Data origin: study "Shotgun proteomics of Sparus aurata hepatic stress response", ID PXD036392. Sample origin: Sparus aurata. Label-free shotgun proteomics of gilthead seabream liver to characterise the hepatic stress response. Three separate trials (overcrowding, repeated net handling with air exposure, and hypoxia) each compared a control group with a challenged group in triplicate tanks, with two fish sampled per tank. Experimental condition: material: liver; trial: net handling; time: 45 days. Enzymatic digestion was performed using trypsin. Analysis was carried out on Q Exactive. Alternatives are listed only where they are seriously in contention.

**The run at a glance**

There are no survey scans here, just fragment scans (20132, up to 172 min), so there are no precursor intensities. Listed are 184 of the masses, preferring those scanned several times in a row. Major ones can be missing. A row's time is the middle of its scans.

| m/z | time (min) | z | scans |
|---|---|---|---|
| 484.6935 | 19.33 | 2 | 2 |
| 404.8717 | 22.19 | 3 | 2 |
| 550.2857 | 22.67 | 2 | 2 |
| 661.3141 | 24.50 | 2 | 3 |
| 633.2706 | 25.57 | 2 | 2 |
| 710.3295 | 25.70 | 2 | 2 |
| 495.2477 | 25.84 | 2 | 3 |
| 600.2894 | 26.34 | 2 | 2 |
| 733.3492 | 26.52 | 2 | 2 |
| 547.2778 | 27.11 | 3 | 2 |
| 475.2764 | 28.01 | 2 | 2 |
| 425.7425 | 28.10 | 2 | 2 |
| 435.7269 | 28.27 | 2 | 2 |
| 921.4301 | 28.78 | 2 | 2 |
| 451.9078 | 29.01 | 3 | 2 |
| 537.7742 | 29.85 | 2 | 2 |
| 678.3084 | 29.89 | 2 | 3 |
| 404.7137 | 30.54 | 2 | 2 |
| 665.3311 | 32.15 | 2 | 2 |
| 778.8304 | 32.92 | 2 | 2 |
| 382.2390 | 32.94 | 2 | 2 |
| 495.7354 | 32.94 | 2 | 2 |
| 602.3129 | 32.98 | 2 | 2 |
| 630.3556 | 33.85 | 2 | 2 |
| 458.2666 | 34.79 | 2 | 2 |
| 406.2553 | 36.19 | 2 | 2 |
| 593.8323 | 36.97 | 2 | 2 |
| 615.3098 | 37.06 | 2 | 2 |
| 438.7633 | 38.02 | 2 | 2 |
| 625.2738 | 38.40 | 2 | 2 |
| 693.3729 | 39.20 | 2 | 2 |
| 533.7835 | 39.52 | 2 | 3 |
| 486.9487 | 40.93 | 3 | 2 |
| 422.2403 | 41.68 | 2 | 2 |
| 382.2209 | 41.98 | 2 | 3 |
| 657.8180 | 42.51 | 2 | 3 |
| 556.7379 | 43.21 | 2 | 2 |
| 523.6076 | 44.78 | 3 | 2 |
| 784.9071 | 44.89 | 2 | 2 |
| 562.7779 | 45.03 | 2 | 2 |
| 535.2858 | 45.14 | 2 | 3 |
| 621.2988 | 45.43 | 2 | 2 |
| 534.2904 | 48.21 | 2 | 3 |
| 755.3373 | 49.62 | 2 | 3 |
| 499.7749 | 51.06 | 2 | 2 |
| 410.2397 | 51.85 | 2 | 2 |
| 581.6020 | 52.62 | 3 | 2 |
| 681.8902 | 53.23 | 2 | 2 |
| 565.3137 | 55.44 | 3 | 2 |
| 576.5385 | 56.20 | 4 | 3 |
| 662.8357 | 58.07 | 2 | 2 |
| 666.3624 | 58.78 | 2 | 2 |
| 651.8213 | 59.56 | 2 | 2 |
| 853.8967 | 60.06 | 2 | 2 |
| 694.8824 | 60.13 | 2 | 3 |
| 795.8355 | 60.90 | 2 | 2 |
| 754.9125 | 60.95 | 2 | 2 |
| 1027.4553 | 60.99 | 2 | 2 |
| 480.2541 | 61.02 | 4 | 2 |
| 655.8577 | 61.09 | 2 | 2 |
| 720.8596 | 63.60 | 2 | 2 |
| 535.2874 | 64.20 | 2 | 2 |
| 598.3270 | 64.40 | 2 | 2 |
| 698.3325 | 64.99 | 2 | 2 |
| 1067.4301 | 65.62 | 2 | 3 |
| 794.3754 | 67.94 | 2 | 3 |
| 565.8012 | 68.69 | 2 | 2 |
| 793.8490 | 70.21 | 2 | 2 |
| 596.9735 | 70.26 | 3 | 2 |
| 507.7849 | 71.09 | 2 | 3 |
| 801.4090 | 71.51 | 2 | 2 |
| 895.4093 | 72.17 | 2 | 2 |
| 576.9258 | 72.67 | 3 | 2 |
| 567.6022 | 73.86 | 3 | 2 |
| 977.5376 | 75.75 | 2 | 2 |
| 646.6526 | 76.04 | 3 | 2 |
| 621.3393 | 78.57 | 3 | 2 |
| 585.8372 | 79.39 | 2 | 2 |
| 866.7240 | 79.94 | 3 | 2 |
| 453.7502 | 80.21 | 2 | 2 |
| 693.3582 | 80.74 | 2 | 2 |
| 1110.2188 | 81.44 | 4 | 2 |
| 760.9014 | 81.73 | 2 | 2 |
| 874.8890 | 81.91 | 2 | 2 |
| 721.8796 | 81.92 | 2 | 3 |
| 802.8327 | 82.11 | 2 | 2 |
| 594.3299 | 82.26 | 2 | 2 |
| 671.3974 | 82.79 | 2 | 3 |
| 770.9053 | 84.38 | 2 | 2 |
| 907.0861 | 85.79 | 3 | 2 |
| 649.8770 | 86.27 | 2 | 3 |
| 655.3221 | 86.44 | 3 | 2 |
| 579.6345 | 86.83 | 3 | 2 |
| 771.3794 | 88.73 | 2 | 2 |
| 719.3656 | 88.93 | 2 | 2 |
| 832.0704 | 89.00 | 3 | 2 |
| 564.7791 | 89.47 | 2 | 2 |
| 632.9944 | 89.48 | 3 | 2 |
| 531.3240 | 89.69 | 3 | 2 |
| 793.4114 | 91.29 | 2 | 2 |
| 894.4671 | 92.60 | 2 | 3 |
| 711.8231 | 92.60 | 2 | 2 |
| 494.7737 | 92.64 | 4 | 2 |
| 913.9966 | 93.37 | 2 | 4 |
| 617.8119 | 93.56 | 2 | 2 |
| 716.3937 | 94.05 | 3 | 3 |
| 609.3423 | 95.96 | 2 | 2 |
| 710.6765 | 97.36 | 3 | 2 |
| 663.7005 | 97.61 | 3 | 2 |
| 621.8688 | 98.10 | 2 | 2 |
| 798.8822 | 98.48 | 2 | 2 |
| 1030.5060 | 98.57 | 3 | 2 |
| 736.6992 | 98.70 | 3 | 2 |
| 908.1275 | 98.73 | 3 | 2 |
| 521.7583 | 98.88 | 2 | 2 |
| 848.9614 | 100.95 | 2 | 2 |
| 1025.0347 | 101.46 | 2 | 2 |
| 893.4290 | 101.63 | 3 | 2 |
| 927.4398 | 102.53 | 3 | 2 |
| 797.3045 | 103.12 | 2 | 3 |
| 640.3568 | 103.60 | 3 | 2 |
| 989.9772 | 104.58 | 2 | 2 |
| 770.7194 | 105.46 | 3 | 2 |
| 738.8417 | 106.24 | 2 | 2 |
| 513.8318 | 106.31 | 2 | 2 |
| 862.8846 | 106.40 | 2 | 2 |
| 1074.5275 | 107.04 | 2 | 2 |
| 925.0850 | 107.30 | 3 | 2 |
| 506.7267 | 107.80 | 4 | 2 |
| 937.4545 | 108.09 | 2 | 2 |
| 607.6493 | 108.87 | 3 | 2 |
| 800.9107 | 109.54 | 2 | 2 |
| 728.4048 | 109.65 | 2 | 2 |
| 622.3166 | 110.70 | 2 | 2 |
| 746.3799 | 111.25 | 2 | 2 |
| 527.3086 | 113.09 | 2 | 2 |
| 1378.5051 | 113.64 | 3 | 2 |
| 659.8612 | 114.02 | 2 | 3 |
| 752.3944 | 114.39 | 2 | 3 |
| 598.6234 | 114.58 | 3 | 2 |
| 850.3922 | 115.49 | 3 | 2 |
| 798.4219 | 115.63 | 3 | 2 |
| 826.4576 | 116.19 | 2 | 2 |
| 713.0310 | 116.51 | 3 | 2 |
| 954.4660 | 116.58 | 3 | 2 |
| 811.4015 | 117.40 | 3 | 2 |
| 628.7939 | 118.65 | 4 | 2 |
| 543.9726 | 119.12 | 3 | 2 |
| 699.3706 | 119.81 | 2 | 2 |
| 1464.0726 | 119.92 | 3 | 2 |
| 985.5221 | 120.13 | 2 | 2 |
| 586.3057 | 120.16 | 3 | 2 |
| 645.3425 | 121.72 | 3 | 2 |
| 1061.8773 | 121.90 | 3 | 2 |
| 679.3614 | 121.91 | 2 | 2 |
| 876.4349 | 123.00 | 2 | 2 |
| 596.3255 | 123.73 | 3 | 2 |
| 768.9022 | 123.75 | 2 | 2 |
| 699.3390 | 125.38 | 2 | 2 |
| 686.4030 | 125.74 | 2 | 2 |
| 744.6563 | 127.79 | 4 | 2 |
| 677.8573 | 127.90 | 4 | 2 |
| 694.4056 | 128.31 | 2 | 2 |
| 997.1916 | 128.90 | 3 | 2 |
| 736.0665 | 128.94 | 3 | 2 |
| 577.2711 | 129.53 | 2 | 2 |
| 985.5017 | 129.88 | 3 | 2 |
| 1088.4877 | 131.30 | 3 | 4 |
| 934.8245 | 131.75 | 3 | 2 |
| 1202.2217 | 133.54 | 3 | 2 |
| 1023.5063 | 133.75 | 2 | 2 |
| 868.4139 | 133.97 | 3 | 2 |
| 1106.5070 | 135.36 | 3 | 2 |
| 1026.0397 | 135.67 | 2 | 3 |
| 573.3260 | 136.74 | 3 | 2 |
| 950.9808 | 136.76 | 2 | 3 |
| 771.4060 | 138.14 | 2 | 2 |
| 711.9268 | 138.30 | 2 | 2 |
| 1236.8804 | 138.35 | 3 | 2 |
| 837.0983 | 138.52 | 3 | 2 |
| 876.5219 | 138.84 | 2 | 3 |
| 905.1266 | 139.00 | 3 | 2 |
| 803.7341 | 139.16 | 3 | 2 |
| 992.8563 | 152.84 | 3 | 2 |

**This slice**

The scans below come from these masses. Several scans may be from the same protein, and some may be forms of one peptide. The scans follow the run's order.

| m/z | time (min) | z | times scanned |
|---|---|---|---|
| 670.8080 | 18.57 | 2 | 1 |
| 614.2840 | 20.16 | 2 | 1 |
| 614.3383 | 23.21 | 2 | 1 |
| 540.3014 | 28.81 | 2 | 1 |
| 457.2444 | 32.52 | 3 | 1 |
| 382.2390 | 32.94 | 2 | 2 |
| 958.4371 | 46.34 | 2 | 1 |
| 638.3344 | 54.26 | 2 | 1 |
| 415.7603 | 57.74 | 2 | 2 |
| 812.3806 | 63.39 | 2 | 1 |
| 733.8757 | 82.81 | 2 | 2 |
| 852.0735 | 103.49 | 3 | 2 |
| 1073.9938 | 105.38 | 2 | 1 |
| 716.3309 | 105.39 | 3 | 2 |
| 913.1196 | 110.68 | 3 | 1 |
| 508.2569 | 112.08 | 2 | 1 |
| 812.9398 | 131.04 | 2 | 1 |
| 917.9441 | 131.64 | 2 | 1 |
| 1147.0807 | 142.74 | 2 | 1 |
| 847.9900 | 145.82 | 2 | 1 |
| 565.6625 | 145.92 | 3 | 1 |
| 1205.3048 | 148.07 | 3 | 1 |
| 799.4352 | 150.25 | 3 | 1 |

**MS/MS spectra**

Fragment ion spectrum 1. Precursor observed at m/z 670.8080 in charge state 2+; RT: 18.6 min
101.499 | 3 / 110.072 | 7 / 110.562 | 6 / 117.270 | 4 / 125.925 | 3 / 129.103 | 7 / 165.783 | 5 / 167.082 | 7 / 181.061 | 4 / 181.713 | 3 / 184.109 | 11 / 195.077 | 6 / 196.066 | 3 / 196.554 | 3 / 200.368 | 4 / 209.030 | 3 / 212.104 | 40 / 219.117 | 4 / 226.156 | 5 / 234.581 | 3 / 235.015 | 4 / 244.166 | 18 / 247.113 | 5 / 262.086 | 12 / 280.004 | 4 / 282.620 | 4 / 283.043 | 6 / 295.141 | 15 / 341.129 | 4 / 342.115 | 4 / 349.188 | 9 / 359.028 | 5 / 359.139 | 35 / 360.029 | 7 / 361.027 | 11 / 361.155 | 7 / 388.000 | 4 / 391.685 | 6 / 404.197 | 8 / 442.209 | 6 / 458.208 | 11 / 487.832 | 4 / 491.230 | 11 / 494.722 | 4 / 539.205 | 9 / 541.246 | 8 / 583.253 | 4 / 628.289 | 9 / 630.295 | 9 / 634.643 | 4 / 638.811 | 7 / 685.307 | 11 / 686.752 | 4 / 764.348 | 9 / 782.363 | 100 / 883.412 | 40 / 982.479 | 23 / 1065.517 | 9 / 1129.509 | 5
Shortlist:
#1 PNM(ox)VTPGHSC(cam)PK | 99%
Identified fragments:
110.072 immonium H
129.103 y1-H2O
184.109 a2
195.077 b2-NH3
212.104 b2
219.117 M(ox)V-CO internal
226.156 y2-H2O
244.166 y2
247.113 M(ox)V internal
262.086 NM(ox) internal
295.141 b3-CH4SO
341.129 b3-H2O
342.115 b3-NH3
359.139 b3
361.155 NM(ox)V internal
391.685 y7²⁺
404.197 y3
442.209 y8²⁺
458.208 b4
491.230 y4
539.205 PGHSC(cam) internal
541.246 b5-H2O
628.289 y5
638.811 precursor-CH4SO²⁺
685.307 y6
764.348 y7-H2O
782.363 y7
883.412 y8
982.479 y9
1065.517 y10-CH4SO
1129.509 y10

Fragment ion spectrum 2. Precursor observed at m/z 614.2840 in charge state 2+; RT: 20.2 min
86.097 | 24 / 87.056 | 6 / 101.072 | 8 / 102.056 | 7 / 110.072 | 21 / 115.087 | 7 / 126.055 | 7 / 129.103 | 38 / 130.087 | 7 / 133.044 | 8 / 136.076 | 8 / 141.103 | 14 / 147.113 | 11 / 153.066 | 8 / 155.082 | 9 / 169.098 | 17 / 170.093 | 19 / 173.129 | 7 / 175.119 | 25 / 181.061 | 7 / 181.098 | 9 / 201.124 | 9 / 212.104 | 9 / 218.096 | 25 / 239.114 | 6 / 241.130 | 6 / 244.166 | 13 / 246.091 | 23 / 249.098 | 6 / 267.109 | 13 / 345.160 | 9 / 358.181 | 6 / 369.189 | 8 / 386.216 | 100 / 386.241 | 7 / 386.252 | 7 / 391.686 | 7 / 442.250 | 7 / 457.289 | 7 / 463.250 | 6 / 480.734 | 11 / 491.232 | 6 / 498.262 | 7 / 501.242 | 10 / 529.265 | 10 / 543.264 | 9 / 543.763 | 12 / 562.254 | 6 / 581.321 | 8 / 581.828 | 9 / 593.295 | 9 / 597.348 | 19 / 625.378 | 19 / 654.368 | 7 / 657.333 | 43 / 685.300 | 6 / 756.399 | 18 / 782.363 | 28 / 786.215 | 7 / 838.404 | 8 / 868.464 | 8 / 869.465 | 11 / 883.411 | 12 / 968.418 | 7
Against scan 1, this peptide measures about 113.05 Da lighter. Recurring here: scan 1's y2, y4, y7, y7²⁺ and y8. Moved by the same mass: that scan's b3 to 246.091 (b2 here), b4 to 345.160 (b3 here).
Shortlist:
#1 NMVTPGHSC(cam)PK | 99%
Identified fragments:
87.056 a1
110.072 immonium H
129.103 y1-H2O
130.087 y1-NH3
133.044 immonium C(cam)
147.113 y1
218.096 a2
244.166 y2
246.091 b2
345.160 b3
391.686 y7²⁺
491.232 y4
543.264 b5
782.363 y7
883.411 y8

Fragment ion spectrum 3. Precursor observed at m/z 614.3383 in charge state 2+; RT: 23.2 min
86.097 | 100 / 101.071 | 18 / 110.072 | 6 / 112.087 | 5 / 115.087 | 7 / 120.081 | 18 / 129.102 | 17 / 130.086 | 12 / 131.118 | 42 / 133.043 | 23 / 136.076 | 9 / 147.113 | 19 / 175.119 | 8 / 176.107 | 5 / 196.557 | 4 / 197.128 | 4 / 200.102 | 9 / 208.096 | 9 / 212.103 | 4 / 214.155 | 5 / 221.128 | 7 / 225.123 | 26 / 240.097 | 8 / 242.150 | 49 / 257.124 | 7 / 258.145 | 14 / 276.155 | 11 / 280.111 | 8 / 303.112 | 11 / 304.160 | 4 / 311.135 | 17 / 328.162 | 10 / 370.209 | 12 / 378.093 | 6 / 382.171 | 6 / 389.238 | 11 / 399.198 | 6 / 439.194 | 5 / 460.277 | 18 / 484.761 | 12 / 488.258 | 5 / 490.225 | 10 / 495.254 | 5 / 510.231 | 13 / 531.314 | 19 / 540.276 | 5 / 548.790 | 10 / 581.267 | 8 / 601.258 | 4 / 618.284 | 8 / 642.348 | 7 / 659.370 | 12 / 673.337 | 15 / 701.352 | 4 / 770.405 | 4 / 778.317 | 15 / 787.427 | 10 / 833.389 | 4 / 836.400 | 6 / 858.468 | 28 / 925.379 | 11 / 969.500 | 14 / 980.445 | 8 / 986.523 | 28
Shortlist:
#1 LQQAQQAALEK | 99%
Identified fragments:
86.097 immonium L/I
101.071 immonium Q
129.102 y1-H2O
130.086 y1-NH3
147.113 y1
200.102 QA internal
214.155 a2
225.123 b2-NH3
242.150 b2
257.124 QQ internal
258.145 y2-H2O
276.155 y2
328.162 QQA internal
370.209 b3
389.238 y3
399.198 AQQA internal
460.277 y4
484.761 y9-H2O²⁺
531.314 y5
548.790 y10-H2O²⁺
642.348 y6-NH3
659.370 y6
770.405 y7-NH3
787.427 y7
858.468 y8
969.500 y9-NH3
986.523 y9
Probable co-eluting peptide: AAC(cam)FC(cam)QGEER, charge 2, m/z 614.25; its peaks: y1 175.119, b3 303.112, y2 304.160, y4 490.225, y5 618.284, y6 778.317, y7 925.379

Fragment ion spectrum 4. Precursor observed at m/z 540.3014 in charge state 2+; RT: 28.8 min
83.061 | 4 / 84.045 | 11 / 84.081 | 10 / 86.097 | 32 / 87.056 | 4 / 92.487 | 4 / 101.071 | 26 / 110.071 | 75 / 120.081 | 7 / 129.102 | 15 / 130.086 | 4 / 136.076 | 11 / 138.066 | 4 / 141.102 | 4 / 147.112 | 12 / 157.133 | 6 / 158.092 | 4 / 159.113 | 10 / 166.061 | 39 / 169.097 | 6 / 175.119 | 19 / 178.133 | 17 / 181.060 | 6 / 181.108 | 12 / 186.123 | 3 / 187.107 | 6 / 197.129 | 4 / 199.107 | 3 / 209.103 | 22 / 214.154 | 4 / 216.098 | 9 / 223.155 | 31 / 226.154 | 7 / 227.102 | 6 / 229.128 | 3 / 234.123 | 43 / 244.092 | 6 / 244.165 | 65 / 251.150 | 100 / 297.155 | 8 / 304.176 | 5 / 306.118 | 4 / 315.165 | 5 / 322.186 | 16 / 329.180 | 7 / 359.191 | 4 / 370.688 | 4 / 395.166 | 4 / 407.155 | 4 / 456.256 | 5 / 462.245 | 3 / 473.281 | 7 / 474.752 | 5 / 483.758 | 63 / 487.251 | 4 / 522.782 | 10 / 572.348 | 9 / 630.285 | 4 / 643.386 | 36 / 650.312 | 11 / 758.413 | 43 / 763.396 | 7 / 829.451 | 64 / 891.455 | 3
Shortlist:
#1 LHADAVNLAR | 99%
Identified fragments:
86.097 immonium L/I
87.056 immonium N
110.071 immonium H
158.092 y1-NH3
175.119 y1
181.108 HA-CO internal
209.103 HA internal
223.155 a2
229.128 y2-NH3
251.150 b2
304.176 b3-H2O
322.186 b3
395.166 HADA internal
456.256 y4-NH3
473.281 y4
474.752 y9-H2O²⁺
483.758 y9²⁺
572.348 y5
643.386 y6
758.413 y7
829.451 y8
Probable co-eluting peptide: VSQLYQDPK, charge 2, m/z 539.28; its peaks: y1 147.112, b2 187.107, y2 244.165, b3 315.165, y3 359.191, y4 487.251, y5 650.312, y6 763.396, y7 891.455

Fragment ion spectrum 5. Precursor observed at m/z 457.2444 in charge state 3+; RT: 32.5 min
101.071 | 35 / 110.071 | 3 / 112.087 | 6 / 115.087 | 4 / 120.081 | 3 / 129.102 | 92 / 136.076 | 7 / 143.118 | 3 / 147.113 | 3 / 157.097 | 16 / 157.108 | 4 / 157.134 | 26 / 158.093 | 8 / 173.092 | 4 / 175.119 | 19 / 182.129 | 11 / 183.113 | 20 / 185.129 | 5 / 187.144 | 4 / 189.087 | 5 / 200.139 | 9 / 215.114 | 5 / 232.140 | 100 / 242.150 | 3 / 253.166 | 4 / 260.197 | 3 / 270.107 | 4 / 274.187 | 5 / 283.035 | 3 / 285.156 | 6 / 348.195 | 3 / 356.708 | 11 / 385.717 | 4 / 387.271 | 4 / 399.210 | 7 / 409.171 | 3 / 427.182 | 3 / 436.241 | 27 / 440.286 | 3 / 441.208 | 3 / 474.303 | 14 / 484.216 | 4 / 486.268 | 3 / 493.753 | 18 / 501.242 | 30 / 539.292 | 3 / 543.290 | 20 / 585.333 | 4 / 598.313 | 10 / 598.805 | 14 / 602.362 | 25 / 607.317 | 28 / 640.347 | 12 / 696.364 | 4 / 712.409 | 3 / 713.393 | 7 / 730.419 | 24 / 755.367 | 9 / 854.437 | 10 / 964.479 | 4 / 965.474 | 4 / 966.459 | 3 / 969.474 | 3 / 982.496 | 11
Shortlist:
#1 GVQVDTLRPGDGR | 99%
Identified fragments:
101.071 immonium Q
112.087 immonium R-NH3
129.102 a2
157.097 b2
157.108 y1-H2O
158.093 y1-NH3
175.119 y1
215.114 y2-NH3
232.140 y2
270.107 PGD internal
285.156 b3
385.717 y7²⁺
436.241 y8²⁺
484.216 y5-NH3
486.268 DTLR internal
493.753 y9²⁺
501.242 y5
543.290 y10²⁺
598.313 b12²⁺
598.805 y11-NH3²⁺
607.317 y11²⁺
969.474 y9-NH3

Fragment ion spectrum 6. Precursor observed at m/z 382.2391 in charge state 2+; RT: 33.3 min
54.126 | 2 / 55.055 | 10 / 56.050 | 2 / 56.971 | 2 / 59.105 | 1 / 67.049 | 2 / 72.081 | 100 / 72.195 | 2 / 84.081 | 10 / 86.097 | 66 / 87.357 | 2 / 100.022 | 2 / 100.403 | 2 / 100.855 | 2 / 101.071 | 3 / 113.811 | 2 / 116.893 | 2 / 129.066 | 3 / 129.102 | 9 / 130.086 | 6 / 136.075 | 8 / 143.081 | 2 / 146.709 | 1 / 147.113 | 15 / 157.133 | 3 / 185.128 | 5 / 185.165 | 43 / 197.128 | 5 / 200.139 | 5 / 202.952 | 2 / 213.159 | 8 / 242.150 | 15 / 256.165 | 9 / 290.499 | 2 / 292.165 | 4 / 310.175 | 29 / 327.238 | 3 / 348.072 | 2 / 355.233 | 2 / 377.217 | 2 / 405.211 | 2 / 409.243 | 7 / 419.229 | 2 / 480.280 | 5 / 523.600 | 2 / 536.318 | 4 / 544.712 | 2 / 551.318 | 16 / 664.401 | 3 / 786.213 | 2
Shortlist:
#1 VLAAVYK | 95%
Identified fragments:
72.081 immonium V
84.081 immonium K-NH3
86.097 immonium L/I
129.102 y1-H2O
130.086 y1-NH3
136.075 immonium Y
143.081 AA internal
147.113 y1
157.133 LA-CO internal
185.128 LA internal
185.165 a2
213.159 b2
242.150 AAV internal
256.165 LAA internal
292.165 y2-H2O
310.175 y2
327.238 a4
355.233 b4
405.211 AAVY internal
409.243 y3
480.280 y4
551.318 y5
664.401 y6

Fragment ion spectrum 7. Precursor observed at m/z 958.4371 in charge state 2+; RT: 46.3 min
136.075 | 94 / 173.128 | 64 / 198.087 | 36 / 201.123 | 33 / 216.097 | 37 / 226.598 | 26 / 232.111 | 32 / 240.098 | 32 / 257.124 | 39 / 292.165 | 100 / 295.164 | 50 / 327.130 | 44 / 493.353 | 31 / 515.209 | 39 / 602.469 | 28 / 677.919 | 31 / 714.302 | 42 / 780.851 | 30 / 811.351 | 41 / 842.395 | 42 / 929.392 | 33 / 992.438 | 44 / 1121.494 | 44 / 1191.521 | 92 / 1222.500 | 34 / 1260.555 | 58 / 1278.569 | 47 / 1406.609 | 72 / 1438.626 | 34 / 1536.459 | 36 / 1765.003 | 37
Shortlist:
#1 GEYKPSGSADQASQQSLY | 90%
Identified fragments:
136.075 immonium Y
198.087 GSA-H2O internal
216.097 GSA internal
295.164 y2
515.209 PSGSAD internal
811.351 b16²⁺
992.438 b10
1191.521 b12
1260.555 b13-H2O
1278.569 b13
1406.609 b14
1438.626 y14

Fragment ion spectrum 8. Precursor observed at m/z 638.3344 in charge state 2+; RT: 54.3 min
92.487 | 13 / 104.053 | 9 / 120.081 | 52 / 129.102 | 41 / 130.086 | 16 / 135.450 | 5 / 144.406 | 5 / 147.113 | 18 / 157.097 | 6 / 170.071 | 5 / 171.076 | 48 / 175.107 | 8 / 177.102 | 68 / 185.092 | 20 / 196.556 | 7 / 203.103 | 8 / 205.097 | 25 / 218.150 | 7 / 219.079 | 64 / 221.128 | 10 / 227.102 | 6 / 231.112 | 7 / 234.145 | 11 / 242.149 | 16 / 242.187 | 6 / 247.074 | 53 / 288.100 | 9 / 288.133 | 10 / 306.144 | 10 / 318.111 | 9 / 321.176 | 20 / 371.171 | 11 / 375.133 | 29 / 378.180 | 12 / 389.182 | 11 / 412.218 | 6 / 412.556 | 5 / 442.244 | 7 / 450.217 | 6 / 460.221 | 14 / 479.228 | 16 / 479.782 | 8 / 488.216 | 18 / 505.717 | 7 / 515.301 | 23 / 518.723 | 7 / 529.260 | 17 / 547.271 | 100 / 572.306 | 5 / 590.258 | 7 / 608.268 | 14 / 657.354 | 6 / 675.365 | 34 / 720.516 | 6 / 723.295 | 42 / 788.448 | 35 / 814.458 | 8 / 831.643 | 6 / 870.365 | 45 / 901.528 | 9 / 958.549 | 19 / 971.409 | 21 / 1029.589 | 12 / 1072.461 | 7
Shortlist:
#1 DMAGLLKPESSK | 99%
Identified fragments:
104.053 immonium M
129.102 y1-H2O
130.086 y1-NH3
147.113 y1
219.079 a2
227.102 PE internal
234.145 y2
242.149 AGL internal
242.187 LK internal
247.074 b2
318.111 b3
321.176 y3
375.133 b4
450.217 y4
460.221 a5
479.782 y9²⁺
488.216 b5
515.301 y10²⁺
529.260 y5-H2O
547.271 y5
572.306 y11-NH3²⁺
657.354 y6-H2O
675.365 y6
788.448 y7
901.528 y8
958.549 y9
1029.589 y10
Probable co-eluting peptide: GFTTFDETC(cam)AK, charge 2, m/z 638.78; its peaks: b2 205.097, y2 218.150, b3 306.144, y3 378.180, y4 479.228, y5 608.268, y6 723.295, y7 870.365, y8 971.409, y9 1072.461

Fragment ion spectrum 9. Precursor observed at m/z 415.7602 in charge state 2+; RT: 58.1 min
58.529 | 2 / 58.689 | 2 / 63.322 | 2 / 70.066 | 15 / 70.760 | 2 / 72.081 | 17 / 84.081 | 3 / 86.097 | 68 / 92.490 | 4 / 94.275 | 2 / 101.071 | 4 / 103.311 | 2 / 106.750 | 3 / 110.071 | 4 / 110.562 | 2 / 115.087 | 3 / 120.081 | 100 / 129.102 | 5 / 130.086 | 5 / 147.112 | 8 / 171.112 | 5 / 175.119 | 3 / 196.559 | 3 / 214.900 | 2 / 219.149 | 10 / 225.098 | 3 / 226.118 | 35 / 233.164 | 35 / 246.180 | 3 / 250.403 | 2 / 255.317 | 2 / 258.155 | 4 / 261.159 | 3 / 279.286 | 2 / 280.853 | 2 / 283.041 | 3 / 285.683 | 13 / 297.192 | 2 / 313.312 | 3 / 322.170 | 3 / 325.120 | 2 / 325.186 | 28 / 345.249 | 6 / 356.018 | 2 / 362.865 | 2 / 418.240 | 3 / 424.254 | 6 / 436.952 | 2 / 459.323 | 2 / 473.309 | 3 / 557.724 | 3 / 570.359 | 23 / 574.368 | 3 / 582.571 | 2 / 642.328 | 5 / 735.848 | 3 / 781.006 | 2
Shortlist:
#1 LFPQVVK | 70%
#2 none of these | 30%
Identified fragments:
70.066 immonium P
72.081 immonium V
84.081 immonium K-NH3
86.097 immonium L/I
101.071 immonium Q
120.081 immonium F
129.102 y1-H2O
130.086 y1-NH3
147.112 y1
226.118 PQ internal
233.164 a2
246.180 y2
261.159 b2
285.683 y5²⁺
325.186 PQV internal
345.249 y3
424.254 PQVV internal
473.309 y4
570.359 y5

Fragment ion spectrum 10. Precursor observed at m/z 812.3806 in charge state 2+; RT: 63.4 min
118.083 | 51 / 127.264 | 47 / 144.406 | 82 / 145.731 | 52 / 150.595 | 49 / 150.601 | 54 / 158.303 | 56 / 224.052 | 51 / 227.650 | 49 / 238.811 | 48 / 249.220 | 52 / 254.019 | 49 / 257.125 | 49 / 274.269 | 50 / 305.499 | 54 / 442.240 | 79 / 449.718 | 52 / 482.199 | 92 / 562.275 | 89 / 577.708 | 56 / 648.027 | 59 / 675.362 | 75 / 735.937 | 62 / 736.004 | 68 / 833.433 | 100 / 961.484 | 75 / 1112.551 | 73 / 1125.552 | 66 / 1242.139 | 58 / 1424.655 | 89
Shortlist:
#1 QAGQDYQSALNIC(cam)R | 90%
Identified fragments:
257.125 b3
482.199 b5-H2O
562.275 y4
675.362 y5
833.433 y7
961.484 y8
1424.655 y12

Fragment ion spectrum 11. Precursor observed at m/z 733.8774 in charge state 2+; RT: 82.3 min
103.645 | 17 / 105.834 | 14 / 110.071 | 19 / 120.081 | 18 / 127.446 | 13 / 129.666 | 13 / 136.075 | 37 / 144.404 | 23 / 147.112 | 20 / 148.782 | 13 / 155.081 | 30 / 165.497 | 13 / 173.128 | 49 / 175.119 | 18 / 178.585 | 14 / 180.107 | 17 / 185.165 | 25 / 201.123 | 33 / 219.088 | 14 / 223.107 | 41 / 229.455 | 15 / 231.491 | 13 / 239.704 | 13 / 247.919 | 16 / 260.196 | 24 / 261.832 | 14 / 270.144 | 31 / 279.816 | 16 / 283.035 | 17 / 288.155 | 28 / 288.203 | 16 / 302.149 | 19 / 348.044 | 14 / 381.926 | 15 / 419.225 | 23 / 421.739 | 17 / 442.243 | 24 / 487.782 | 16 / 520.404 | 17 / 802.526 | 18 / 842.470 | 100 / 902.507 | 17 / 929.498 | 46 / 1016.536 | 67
Shortlist:
#1 SLSYSSPNLTELR | 99%
Identified fragments:
136.075 immonium Y
173.128 a2
175.119 y1
201.123 b2
270.144 b3-H2O
288.155 b3
288.203 y2
421.739 y7²⁺
842.470 y7
929.498 y8
1016.536 y9

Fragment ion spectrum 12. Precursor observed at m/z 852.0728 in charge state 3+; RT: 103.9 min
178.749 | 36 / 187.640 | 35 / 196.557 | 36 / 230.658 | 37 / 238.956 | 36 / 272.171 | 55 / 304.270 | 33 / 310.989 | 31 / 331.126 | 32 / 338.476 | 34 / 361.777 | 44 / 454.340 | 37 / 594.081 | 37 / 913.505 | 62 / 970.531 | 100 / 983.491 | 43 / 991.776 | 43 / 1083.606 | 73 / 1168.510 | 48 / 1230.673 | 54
Shortlist:
#1 SDFAQAC(cam)ADAGVMFIGPSPETVRK | 60%
#2 none of these | 40%
Identified fragments:
913.505 y8
970.531 y9
1083.606 y10
1230.673 y11

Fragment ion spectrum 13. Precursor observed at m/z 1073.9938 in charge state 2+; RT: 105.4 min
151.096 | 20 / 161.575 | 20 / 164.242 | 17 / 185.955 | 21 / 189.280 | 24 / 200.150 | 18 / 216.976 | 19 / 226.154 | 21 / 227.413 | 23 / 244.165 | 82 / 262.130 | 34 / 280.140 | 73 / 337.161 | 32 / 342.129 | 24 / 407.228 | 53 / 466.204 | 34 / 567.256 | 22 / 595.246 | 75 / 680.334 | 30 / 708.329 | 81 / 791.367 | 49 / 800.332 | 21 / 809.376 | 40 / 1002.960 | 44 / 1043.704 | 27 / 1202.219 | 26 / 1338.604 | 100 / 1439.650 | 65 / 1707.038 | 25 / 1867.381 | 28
Shortlist:
#1 AAHGEEITPEDVMSAAMYPK | 99%
Identified fragments:
226.154 y2-H2O
244.165 y2
262.130 b3-H2O
280.140 b3
337.161 b4
342.129 PED internal
407.228 y3
466.204 b5
595.246 b6
680.334 a7
708.329 b7
791.367 b8-H2O
809.376 b8
1002.960 y18²⁺
1338.604 y12
1439.650 y13

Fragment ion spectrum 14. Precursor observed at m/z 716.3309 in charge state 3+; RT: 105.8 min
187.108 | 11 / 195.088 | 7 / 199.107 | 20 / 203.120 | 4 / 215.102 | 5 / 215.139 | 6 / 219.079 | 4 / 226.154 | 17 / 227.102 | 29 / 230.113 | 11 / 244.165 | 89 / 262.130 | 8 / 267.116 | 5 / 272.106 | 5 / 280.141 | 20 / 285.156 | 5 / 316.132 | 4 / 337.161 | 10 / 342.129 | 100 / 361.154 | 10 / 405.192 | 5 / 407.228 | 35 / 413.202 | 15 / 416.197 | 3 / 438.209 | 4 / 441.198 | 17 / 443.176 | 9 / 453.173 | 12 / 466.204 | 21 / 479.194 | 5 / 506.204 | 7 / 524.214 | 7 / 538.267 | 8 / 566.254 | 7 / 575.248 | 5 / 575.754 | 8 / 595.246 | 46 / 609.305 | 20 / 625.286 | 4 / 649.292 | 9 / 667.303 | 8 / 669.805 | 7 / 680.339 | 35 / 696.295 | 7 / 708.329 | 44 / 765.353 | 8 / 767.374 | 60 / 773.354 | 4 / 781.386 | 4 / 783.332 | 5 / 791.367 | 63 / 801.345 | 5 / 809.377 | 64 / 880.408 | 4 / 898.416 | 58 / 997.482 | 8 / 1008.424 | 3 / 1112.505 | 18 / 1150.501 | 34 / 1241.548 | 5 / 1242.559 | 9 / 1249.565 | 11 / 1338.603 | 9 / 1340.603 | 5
Same neutral mass as scan 13, in a different charge state and at about the same time. Shared peaks include that scan's b4, b5, b6, b7, b8, y2, y3 and y12.
Shortlist:
#1 AAHGEEITPEDVMSAAMYPK | 99%
Identified fragments:
187.108 DV-CO internal
195.088 HG internal
199.107 TP internal
215.102 DV internal
215.139 IT internal
219.079 MS internal
226.154 y2-H2O
227.102 PE internal
230.113 SAA internal
244.165 y2
262.130 b3-H2O
280.141 b3
337.161 b4
342.129 PED internal
361.154 MSAA internal
405.192 b8²⁺
407.228 y3
438.209 a5
441.198 y8-NH3²⁺
443.176 TPED internal
453.173 HGEE internal
466.204 b5
538.267 y4
575.754 b11²⁺
595.246 b6
609.305 y5
625.286 b12²⁺
669.805 y12²⁺
680.339 y6
708.329 b7
767.374 y7
781.386 a8
791.367 b8-H2O
809.377 b8
880.408 y8-H2O
898.416 y8
997.482 y9
1112.505 y10
1150.501 b11
1241.548 y11
1249.565 b12
1338.603 y12

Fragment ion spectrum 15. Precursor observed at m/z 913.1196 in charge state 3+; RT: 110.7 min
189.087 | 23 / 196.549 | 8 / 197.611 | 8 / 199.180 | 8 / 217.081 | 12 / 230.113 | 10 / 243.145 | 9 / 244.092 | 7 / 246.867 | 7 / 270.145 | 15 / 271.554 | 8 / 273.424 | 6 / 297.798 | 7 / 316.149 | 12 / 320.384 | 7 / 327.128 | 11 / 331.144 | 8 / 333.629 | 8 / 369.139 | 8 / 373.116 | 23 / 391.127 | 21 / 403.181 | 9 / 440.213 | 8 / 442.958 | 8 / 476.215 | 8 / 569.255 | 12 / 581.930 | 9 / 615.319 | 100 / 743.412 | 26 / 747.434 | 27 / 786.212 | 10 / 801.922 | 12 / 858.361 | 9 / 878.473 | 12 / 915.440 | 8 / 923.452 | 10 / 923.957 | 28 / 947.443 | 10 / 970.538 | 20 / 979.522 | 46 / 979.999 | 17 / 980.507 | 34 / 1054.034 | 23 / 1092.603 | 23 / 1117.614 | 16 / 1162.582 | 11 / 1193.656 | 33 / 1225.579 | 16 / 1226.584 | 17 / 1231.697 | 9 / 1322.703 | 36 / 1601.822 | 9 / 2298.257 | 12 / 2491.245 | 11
Shortlist:
#1 STVDTQFIDENQELFNLKPTQNR | 90%
Identified fragments:
189.087 b2
270.145 b3-H2O
316.149 TVD internal
403.181 b4
615.319 y5
743.412 y6
923.452 y15²⁺
970.538 y8
979.999 y16²⁺
980.507 y16²⁺ iso1
1117.614 y9
1225.579 y20²⁺
1601.822 y13

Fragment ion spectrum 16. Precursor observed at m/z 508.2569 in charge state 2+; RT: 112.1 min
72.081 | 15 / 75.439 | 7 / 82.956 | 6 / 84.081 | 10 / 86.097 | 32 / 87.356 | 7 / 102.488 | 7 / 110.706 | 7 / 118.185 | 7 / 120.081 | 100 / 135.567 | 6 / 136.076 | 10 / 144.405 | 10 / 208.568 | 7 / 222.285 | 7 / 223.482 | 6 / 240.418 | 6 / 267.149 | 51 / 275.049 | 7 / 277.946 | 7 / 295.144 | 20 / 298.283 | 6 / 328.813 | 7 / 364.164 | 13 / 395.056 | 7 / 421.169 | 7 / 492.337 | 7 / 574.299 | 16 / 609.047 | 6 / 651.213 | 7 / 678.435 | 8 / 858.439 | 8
Shortlist:
#1 FFFPLC(cam)GK | 90%
Identified fragments:
84.081 immonium K-NH3
86.097 immonium L/I
120.081 immonium F
267.149 a2
295.144 b2
364.164 y3
574.299 y5

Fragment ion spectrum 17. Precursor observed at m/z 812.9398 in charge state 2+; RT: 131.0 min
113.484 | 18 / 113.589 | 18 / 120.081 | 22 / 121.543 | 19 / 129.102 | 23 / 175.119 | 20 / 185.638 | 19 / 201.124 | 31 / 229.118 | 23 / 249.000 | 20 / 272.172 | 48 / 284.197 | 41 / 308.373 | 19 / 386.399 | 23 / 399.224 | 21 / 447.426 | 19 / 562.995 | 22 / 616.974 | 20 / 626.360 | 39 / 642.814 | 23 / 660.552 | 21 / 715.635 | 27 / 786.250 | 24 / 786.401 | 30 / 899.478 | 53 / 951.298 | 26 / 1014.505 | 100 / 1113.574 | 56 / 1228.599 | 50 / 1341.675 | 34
Shortlist:
#1 IGILDVDLC(cam)GPSIPR | 99%
Identified fragments:
175.119 y1
201.124 SI internal
229.118 LD internal
272.172 y2
284.197 b3
399.224 GILD internal
626.360 y6
786.401 y7
899.478 y8
1014.505 y9
1113.574 y10
1228.599 y11
1341.675 y12

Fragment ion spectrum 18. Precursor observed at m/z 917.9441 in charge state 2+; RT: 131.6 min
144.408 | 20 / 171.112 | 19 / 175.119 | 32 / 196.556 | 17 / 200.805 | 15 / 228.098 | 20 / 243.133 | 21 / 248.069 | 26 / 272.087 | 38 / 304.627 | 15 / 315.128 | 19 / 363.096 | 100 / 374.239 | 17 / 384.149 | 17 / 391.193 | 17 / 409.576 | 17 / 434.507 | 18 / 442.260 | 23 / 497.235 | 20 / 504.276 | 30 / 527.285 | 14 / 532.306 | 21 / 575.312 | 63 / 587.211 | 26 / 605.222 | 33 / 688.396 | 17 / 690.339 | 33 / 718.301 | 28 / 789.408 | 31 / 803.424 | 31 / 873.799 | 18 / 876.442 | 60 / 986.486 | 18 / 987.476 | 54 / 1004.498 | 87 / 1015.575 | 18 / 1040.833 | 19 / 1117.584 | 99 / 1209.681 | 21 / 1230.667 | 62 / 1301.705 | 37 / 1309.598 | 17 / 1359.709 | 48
Shortlist:
#1 SC(cam)DIELLQSVDALTDR | 99%
Identified fragments:
175.119 y1
243.133 IE internal
248.069 b2
363.096 b3
391.193 y3
504.276 y4
575.312 y5
587.211 b5-H2O
605.222 b5
690.339 y6
718.301 b6
789.408 y7
876.442 y8
986.486 y9-H2O
987.476 y9-NH3
1004.498 y9
1117.584 y10
1230.667 y11
1359.709 y12

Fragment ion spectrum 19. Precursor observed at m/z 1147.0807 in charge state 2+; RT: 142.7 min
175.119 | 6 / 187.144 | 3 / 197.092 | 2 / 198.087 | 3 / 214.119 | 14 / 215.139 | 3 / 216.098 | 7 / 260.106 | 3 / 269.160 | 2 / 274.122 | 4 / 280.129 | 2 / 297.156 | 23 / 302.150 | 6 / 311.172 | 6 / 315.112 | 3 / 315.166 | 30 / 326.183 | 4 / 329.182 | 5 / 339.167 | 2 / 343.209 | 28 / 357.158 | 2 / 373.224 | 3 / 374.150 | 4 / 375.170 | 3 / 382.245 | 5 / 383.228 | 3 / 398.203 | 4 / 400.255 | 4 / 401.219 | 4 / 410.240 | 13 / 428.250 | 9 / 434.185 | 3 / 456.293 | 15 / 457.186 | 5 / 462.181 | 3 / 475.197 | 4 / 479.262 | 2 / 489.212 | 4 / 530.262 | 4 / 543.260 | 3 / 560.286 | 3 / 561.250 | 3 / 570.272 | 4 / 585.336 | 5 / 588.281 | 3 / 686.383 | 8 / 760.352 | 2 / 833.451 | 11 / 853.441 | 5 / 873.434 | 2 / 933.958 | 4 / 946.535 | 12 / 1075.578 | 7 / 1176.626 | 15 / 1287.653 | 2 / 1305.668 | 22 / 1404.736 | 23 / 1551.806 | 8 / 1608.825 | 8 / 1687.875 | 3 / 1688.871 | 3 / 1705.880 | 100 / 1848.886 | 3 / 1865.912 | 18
Shortlist:
#1 VNTLC(cam)PGFVQ(deam)TELFTEIPAR | 99%
Identified fragments:
175.119 y1
187.144 TL-CO internal
197.092 b2-NH3
198.087 NT-H2O internal
214.119 b2
215.139 TL internal
216.098 NT internal
274.122 LC(cam) internal
297.156 b3-H2O
302.150 PGF internal
311.172 NTL-H2O internal
315.112 C(cam)PG internal
315.166 b3
326.183 y3-NH3
329.182 NTL internal
343.209 y3
357.158 TLC(cam)-H2O internal
375.170 TLC(cam) internal
400.255 a4
401.219 PGFV internal
410.240 b4-H2O
428.250 b4
456.293 y4
462.181 C(cam)PGF internal
489.212 NTLC(cam) internal
530.262 PGFVQ(deam) internal
560.286 a5
570.272 b5-H2O
585.336 y5
588.281 b5
686.383 y6
833.451 y7
853.441 y15²⁺
946.535 y8
1075.578 y9
1176.626 y10
1287.653 y11-H2O
1305.668 y11
1404.736 y12
1551.806 y13
1608.825 y14
1687.875 y15-H2O
1688.871 y15-H2O iso1
1705.880 y15
1848.886 y16-NH3
1865.912 y16

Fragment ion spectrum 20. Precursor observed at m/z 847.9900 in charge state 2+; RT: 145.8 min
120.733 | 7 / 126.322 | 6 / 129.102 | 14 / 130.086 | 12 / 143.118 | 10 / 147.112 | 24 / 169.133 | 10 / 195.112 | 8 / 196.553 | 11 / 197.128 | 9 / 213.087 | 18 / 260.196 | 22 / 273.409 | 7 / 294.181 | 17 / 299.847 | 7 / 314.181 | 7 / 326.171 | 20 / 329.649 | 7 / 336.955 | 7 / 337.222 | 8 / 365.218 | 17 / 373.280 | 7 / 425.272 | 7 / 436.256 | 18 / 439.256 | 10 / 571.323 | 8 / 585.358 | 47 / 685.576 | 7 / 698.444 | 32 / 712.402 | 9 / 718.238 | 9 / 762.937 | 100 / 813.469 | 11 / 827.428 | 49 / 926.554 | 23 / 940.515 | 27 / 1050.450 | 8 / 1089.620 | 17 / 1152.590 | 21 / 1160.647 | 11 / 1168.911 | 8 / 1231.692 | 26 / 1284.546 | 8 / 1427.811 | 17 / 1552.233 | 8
Shortlist:
#1 GLPPVAAYLDIPDIIK | 99%
Identified fragments:
129.102 y1-H2O
130.086 y1-NH3
143.118 a2
147.112 y1
169.133 PV-CO internal
195.112 PP internal
197.128 PV internal
213.087 PD internal
260.196 y2
294.181 PPV internal
326.171 DIP internal
337.222 a4
365.218 b4
373.280 y3
436.256 PPVAA internal
439.256 LDIP internal
585.358 y5
698.444 y6
762.937 y14²⁺
813.469 y7
926.554 y8
1089.620 y9
1160.647 y10
1231.692 y11
1427.811 y13

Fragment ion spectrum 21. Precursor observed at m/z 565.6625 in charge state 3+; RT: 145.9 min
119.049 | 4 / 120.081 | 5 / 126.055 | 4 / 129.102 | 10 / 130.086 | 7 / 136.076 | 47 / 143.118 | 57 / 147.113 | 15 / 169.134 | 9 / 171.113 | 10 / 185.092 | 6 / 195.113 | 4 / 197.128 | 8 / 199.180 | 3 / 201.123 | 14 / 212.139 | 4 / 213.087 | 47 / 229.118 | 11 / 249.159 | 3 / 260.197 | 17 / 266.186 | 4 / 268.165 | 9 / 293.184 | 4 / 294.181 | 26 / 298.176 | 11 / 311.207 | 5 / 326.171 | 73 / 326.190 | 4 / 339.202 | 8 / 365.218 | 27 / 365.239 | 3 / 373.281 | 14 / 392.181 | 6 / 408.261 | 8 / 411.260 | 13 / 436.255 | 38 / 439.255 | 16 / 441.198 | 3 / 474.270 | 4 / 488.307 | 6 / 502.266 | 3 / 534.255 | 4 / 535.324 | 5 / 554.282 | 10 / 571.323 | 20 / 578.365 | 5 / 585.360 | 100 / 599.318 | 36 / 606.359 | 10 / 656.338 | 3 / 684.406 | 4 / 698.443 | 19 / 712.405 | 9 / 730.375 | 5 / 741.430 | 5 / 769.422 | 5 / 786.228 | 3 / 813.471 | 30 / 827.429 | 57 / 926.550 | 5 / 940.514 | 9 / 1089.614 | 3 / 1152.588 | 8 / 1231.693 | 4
Same neutral mass as scan 20, at another charge and at about the same time. Shared peaks include scan 20's y2, y3, y5, y6, y7, y8, y9 and y11.
Shortlist:
#1 GLPPVAAYLDIPDIIK | 99%
Identified fragments:
129.102 y1-H2O
130.086 y1-NH3
136.076 immonium Y
143.118 a2
147.113 y1
169.134 PV-CO internal
171.113 b2
185.092 PD-CO internal
195.113 PP internal
197.128 PV internal
201.123 LD-CO internal
213.087 PD internal
229.118 LD internal
260.197 y2
268.165 b3
293.184 y5²⁺
294.181 PPV internal
326.171 DIP internal
339.202 PVAA internal
365.218 b4
373.281 y3
392.181 YLD internal
436.255 PPVAA internal
439.255 LDIP internal
441.198 DIPD internal
488.307 y4
502.266 PVAAY internal
535.324 b6
578.365 a7
585.360 y5
599.318 PPVAAY internal
606.359 b7
698.443 y6
741.430 a8
769.422 b8
813.471 y7
926.550 y8
1089.614 y9
1231.693 y11

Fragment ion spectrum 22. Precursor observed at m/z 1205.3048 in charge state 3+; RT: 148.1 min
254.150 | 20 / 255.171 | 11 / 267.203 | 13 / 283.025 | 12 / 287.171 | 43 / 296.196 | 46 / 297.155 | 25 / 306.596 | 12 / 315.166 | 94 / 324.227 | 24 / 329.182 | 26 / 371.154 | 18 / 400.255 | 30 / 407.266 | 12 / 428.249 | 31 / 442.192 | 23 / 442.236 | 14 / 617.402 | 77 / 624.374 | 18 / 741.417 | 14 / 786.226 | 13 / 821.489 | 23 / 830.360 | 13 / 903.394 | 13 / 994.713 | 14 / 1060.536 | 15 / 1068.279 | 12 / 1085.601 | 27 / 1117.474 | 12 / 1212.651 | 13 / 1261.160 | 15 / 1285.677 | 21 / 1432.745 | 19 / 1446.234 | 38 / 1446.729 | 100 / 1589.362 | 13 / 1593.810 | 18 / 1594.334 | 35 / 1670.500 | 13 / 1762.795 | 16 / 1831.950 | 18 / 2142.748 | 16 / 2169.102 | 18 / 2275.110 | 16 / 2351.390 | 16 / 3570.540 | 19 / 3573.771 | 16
Shortlist:
#1 ISAGVPVVPGTDAPIASLHEAQAFAETYGFPIIFK | 90%
Identified fragments:
254.150 b3-H2O
296.196 VPV internal
315.166 SAGV internal
324.227 PII internal
329.182 b4
371.154 PGTD internal
400.255 a5
407.266 y3
428.249 b5
442.192 PGTDA internal
617.402 y5
624.374 b7
821.489 y7
1085.601 y9
1261.160 y23²⁺
1285.677 y11
1432.745 y12
1446.234 y27²⁺
1446.729 y27²⁺ iso1
1593.810 y30²⁺
1831.950 y16
2169.102 y19

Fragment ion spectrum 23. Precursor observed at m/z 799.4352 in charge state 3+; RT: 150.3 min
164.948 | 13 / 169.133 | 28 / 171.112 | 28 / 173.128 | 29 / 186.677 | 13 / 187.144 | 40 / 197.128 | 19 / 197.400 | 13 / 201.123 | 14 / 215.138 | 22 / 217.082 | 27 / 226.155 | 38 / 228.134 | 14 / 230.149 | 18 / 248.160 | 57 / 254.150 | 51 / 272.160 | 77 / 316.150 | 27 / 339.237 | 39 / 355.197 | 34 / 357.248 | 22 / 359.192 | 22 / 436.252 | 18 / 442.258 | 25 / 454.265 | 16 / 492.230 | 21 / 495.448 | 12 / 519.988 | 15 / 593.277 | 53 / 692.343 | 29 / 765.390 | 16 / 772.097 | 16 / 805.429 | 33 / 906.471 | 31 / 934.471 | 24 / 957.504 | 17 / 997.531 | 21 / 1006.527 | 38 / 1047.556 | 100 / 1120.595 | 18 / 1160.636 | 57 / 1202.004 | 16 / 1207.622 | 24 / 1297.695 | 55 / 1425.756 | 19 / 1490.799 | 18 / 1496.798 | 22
Shortlist:
#1 LGTITVSEVAQHILELVTDETK | 99%
Identified fragments:
171.112 b2
173.128 TV-CO internal
187.144 TI-CO internal
197.128 TI-H2O internal
201.123 TV internal
215.138 TI internal
217.082 SE internal
230.149 y2-H2O
248.160 y2
254.150 b3-H2O
272.160 b3
316.150 VSE internal
359.192 y3-H2O
492.230 y4
593.277 y5
692.343 y6
805.429 y7
906.471 y16²⁺
934.471 y8
997.531 y18-H2O²⁺
1006.527 y18²⁺
1047.556 y9
1160.636 y10
1297.695 y11
1425.756 y12
1496.798 y13

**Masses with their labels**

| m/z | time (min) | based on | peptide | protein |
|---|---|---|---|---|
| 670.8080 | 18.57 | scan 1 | PNM(ox)VTPGHSC(cam)PK | aldob |
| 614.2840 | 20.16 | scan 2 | NMVTPGHSC(cam)PK | aldob |
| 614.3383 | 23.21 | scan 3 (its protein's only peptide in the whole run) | LQQAQQAALEK | lmnl3 (rests on one peptide) |
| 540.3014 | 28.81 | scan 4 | LHADAVNLAR | Pyruvate carboxylase (A0A671YZ76) |
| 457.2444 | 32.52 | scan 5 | GVQVDTLRPGDGR | peptidylprolyl isomerase (A0A671TUY9) |
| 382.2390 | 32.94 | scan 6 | VLAAVYK | aldob |
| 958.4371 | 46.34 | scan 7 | GEYKPSGSADQASQQSLY | aldob |
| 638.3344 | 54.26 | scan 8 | DMAGLLKPESSK | Pyruvate carboxylase (A0A671YZ76) |
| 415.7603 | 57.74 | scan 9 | LFPQVVK (uncertain) | aldob, if the peptide is right |
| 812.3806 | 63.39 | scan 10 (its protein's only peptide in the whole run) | QAGQDYQSALNIC(cam)R | ttc19 (rests on one peptide) |
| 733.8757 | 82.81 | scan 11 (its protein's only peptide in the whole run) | SLSYSSPNLTELR | Zgc:136858 (A0A671VCB2) (rests on one peptide) |
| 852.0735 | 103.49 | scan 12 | SDFAQAC(cam)ADAGVMFIGPSPETVRK (uncertain) | Pyruvate carboxylase (A0A671YZ76), if the peptide is right |
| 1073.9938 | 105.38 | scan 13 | AAHGEEITPEDVMSAAMYPK | Pyruvate carboxylase (A0A671YZ76) |
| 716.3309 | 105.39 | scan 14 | AAHGEEITPEDVMSAAMYPK | Pyruvate carboxylase (A0A671YZ76) |
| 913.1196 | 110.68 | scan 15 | STVDTQFIDENQELFNLKPTQNR | Pyruvate carboxylase (A0A671YZ76) |
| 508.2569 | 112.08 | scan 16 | FFFPLC(cam)GK | thiopurine S-methyltransferase (A0A671VXK9) |
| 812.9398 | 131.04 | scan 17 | IGILDVDLC(cam)GPSIPR | NUBP2 |
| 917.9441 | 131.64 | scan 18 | SC(cam)DIELLQSVDALTDR | thiopurine S-methyltransferase (A0A671VXK9) |
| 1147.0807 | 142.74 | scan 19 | VNTLC(cam)PGFVQ(deam)TELFTEIPAR | 15-hydroxyprostaglandin dehydrogenase [NAD(+)] (A0A671YDM0) |
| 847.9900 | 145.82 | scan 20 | GLPPVAAYLDIPDIIK | Pyruvate carboxylase (A0A671YZ76) |
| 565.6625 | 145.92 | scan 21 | GLPPVAAYLDIPDIIK | Pyruvate carboxylase (A0A671YZ76) |
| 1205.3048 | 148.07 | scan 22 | ISAGVPVVPGTDAPIASLHEAQAFAETYGFPIIFK | Pyruvate carboxylase (A0A671YZ76) |
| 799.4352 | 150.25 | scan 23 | LGTITVSEVAQHILELVTDETK | 15-hydroxyprostaglandin dehydrogenase [NAD(+)] (A0A671YDM0) |

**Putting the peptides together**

- Scans 1, 2, 6 and 7: 4 peptides of Fructose-bisphosphate aldolase B (aldob, P53447). These scans cover residues 209-215, 231-242 and 341-358 of its 364 residues. Scan 9 may belong here too.
- Scans 4, 8, 13, 14, 15, 20, 21 and 22: 6 peptides of Pyruvate carboxylase (PC, A0A671YZ76). These scans cover residues 96-111, 167-201, 298-307, 481-503, 749-760 and 1003-1022 of its 1186 residues. Scan 12 may belong here too.
- Scans 16 and 18: 2 peptides of thiopurine S-methyltransferase (LOC115578729, A0A671VXK9). These scans cover residues 80-87 and 226-241 of its 262 residues.
- Scans 19 and 23: 2 peptides of 15-hydroxyprostaglandin dehydrogenase [NAD(+)] (zgc:56585, A0A671YDM0). These scans cover residues 239-258 and 276-297 of its 318 residues.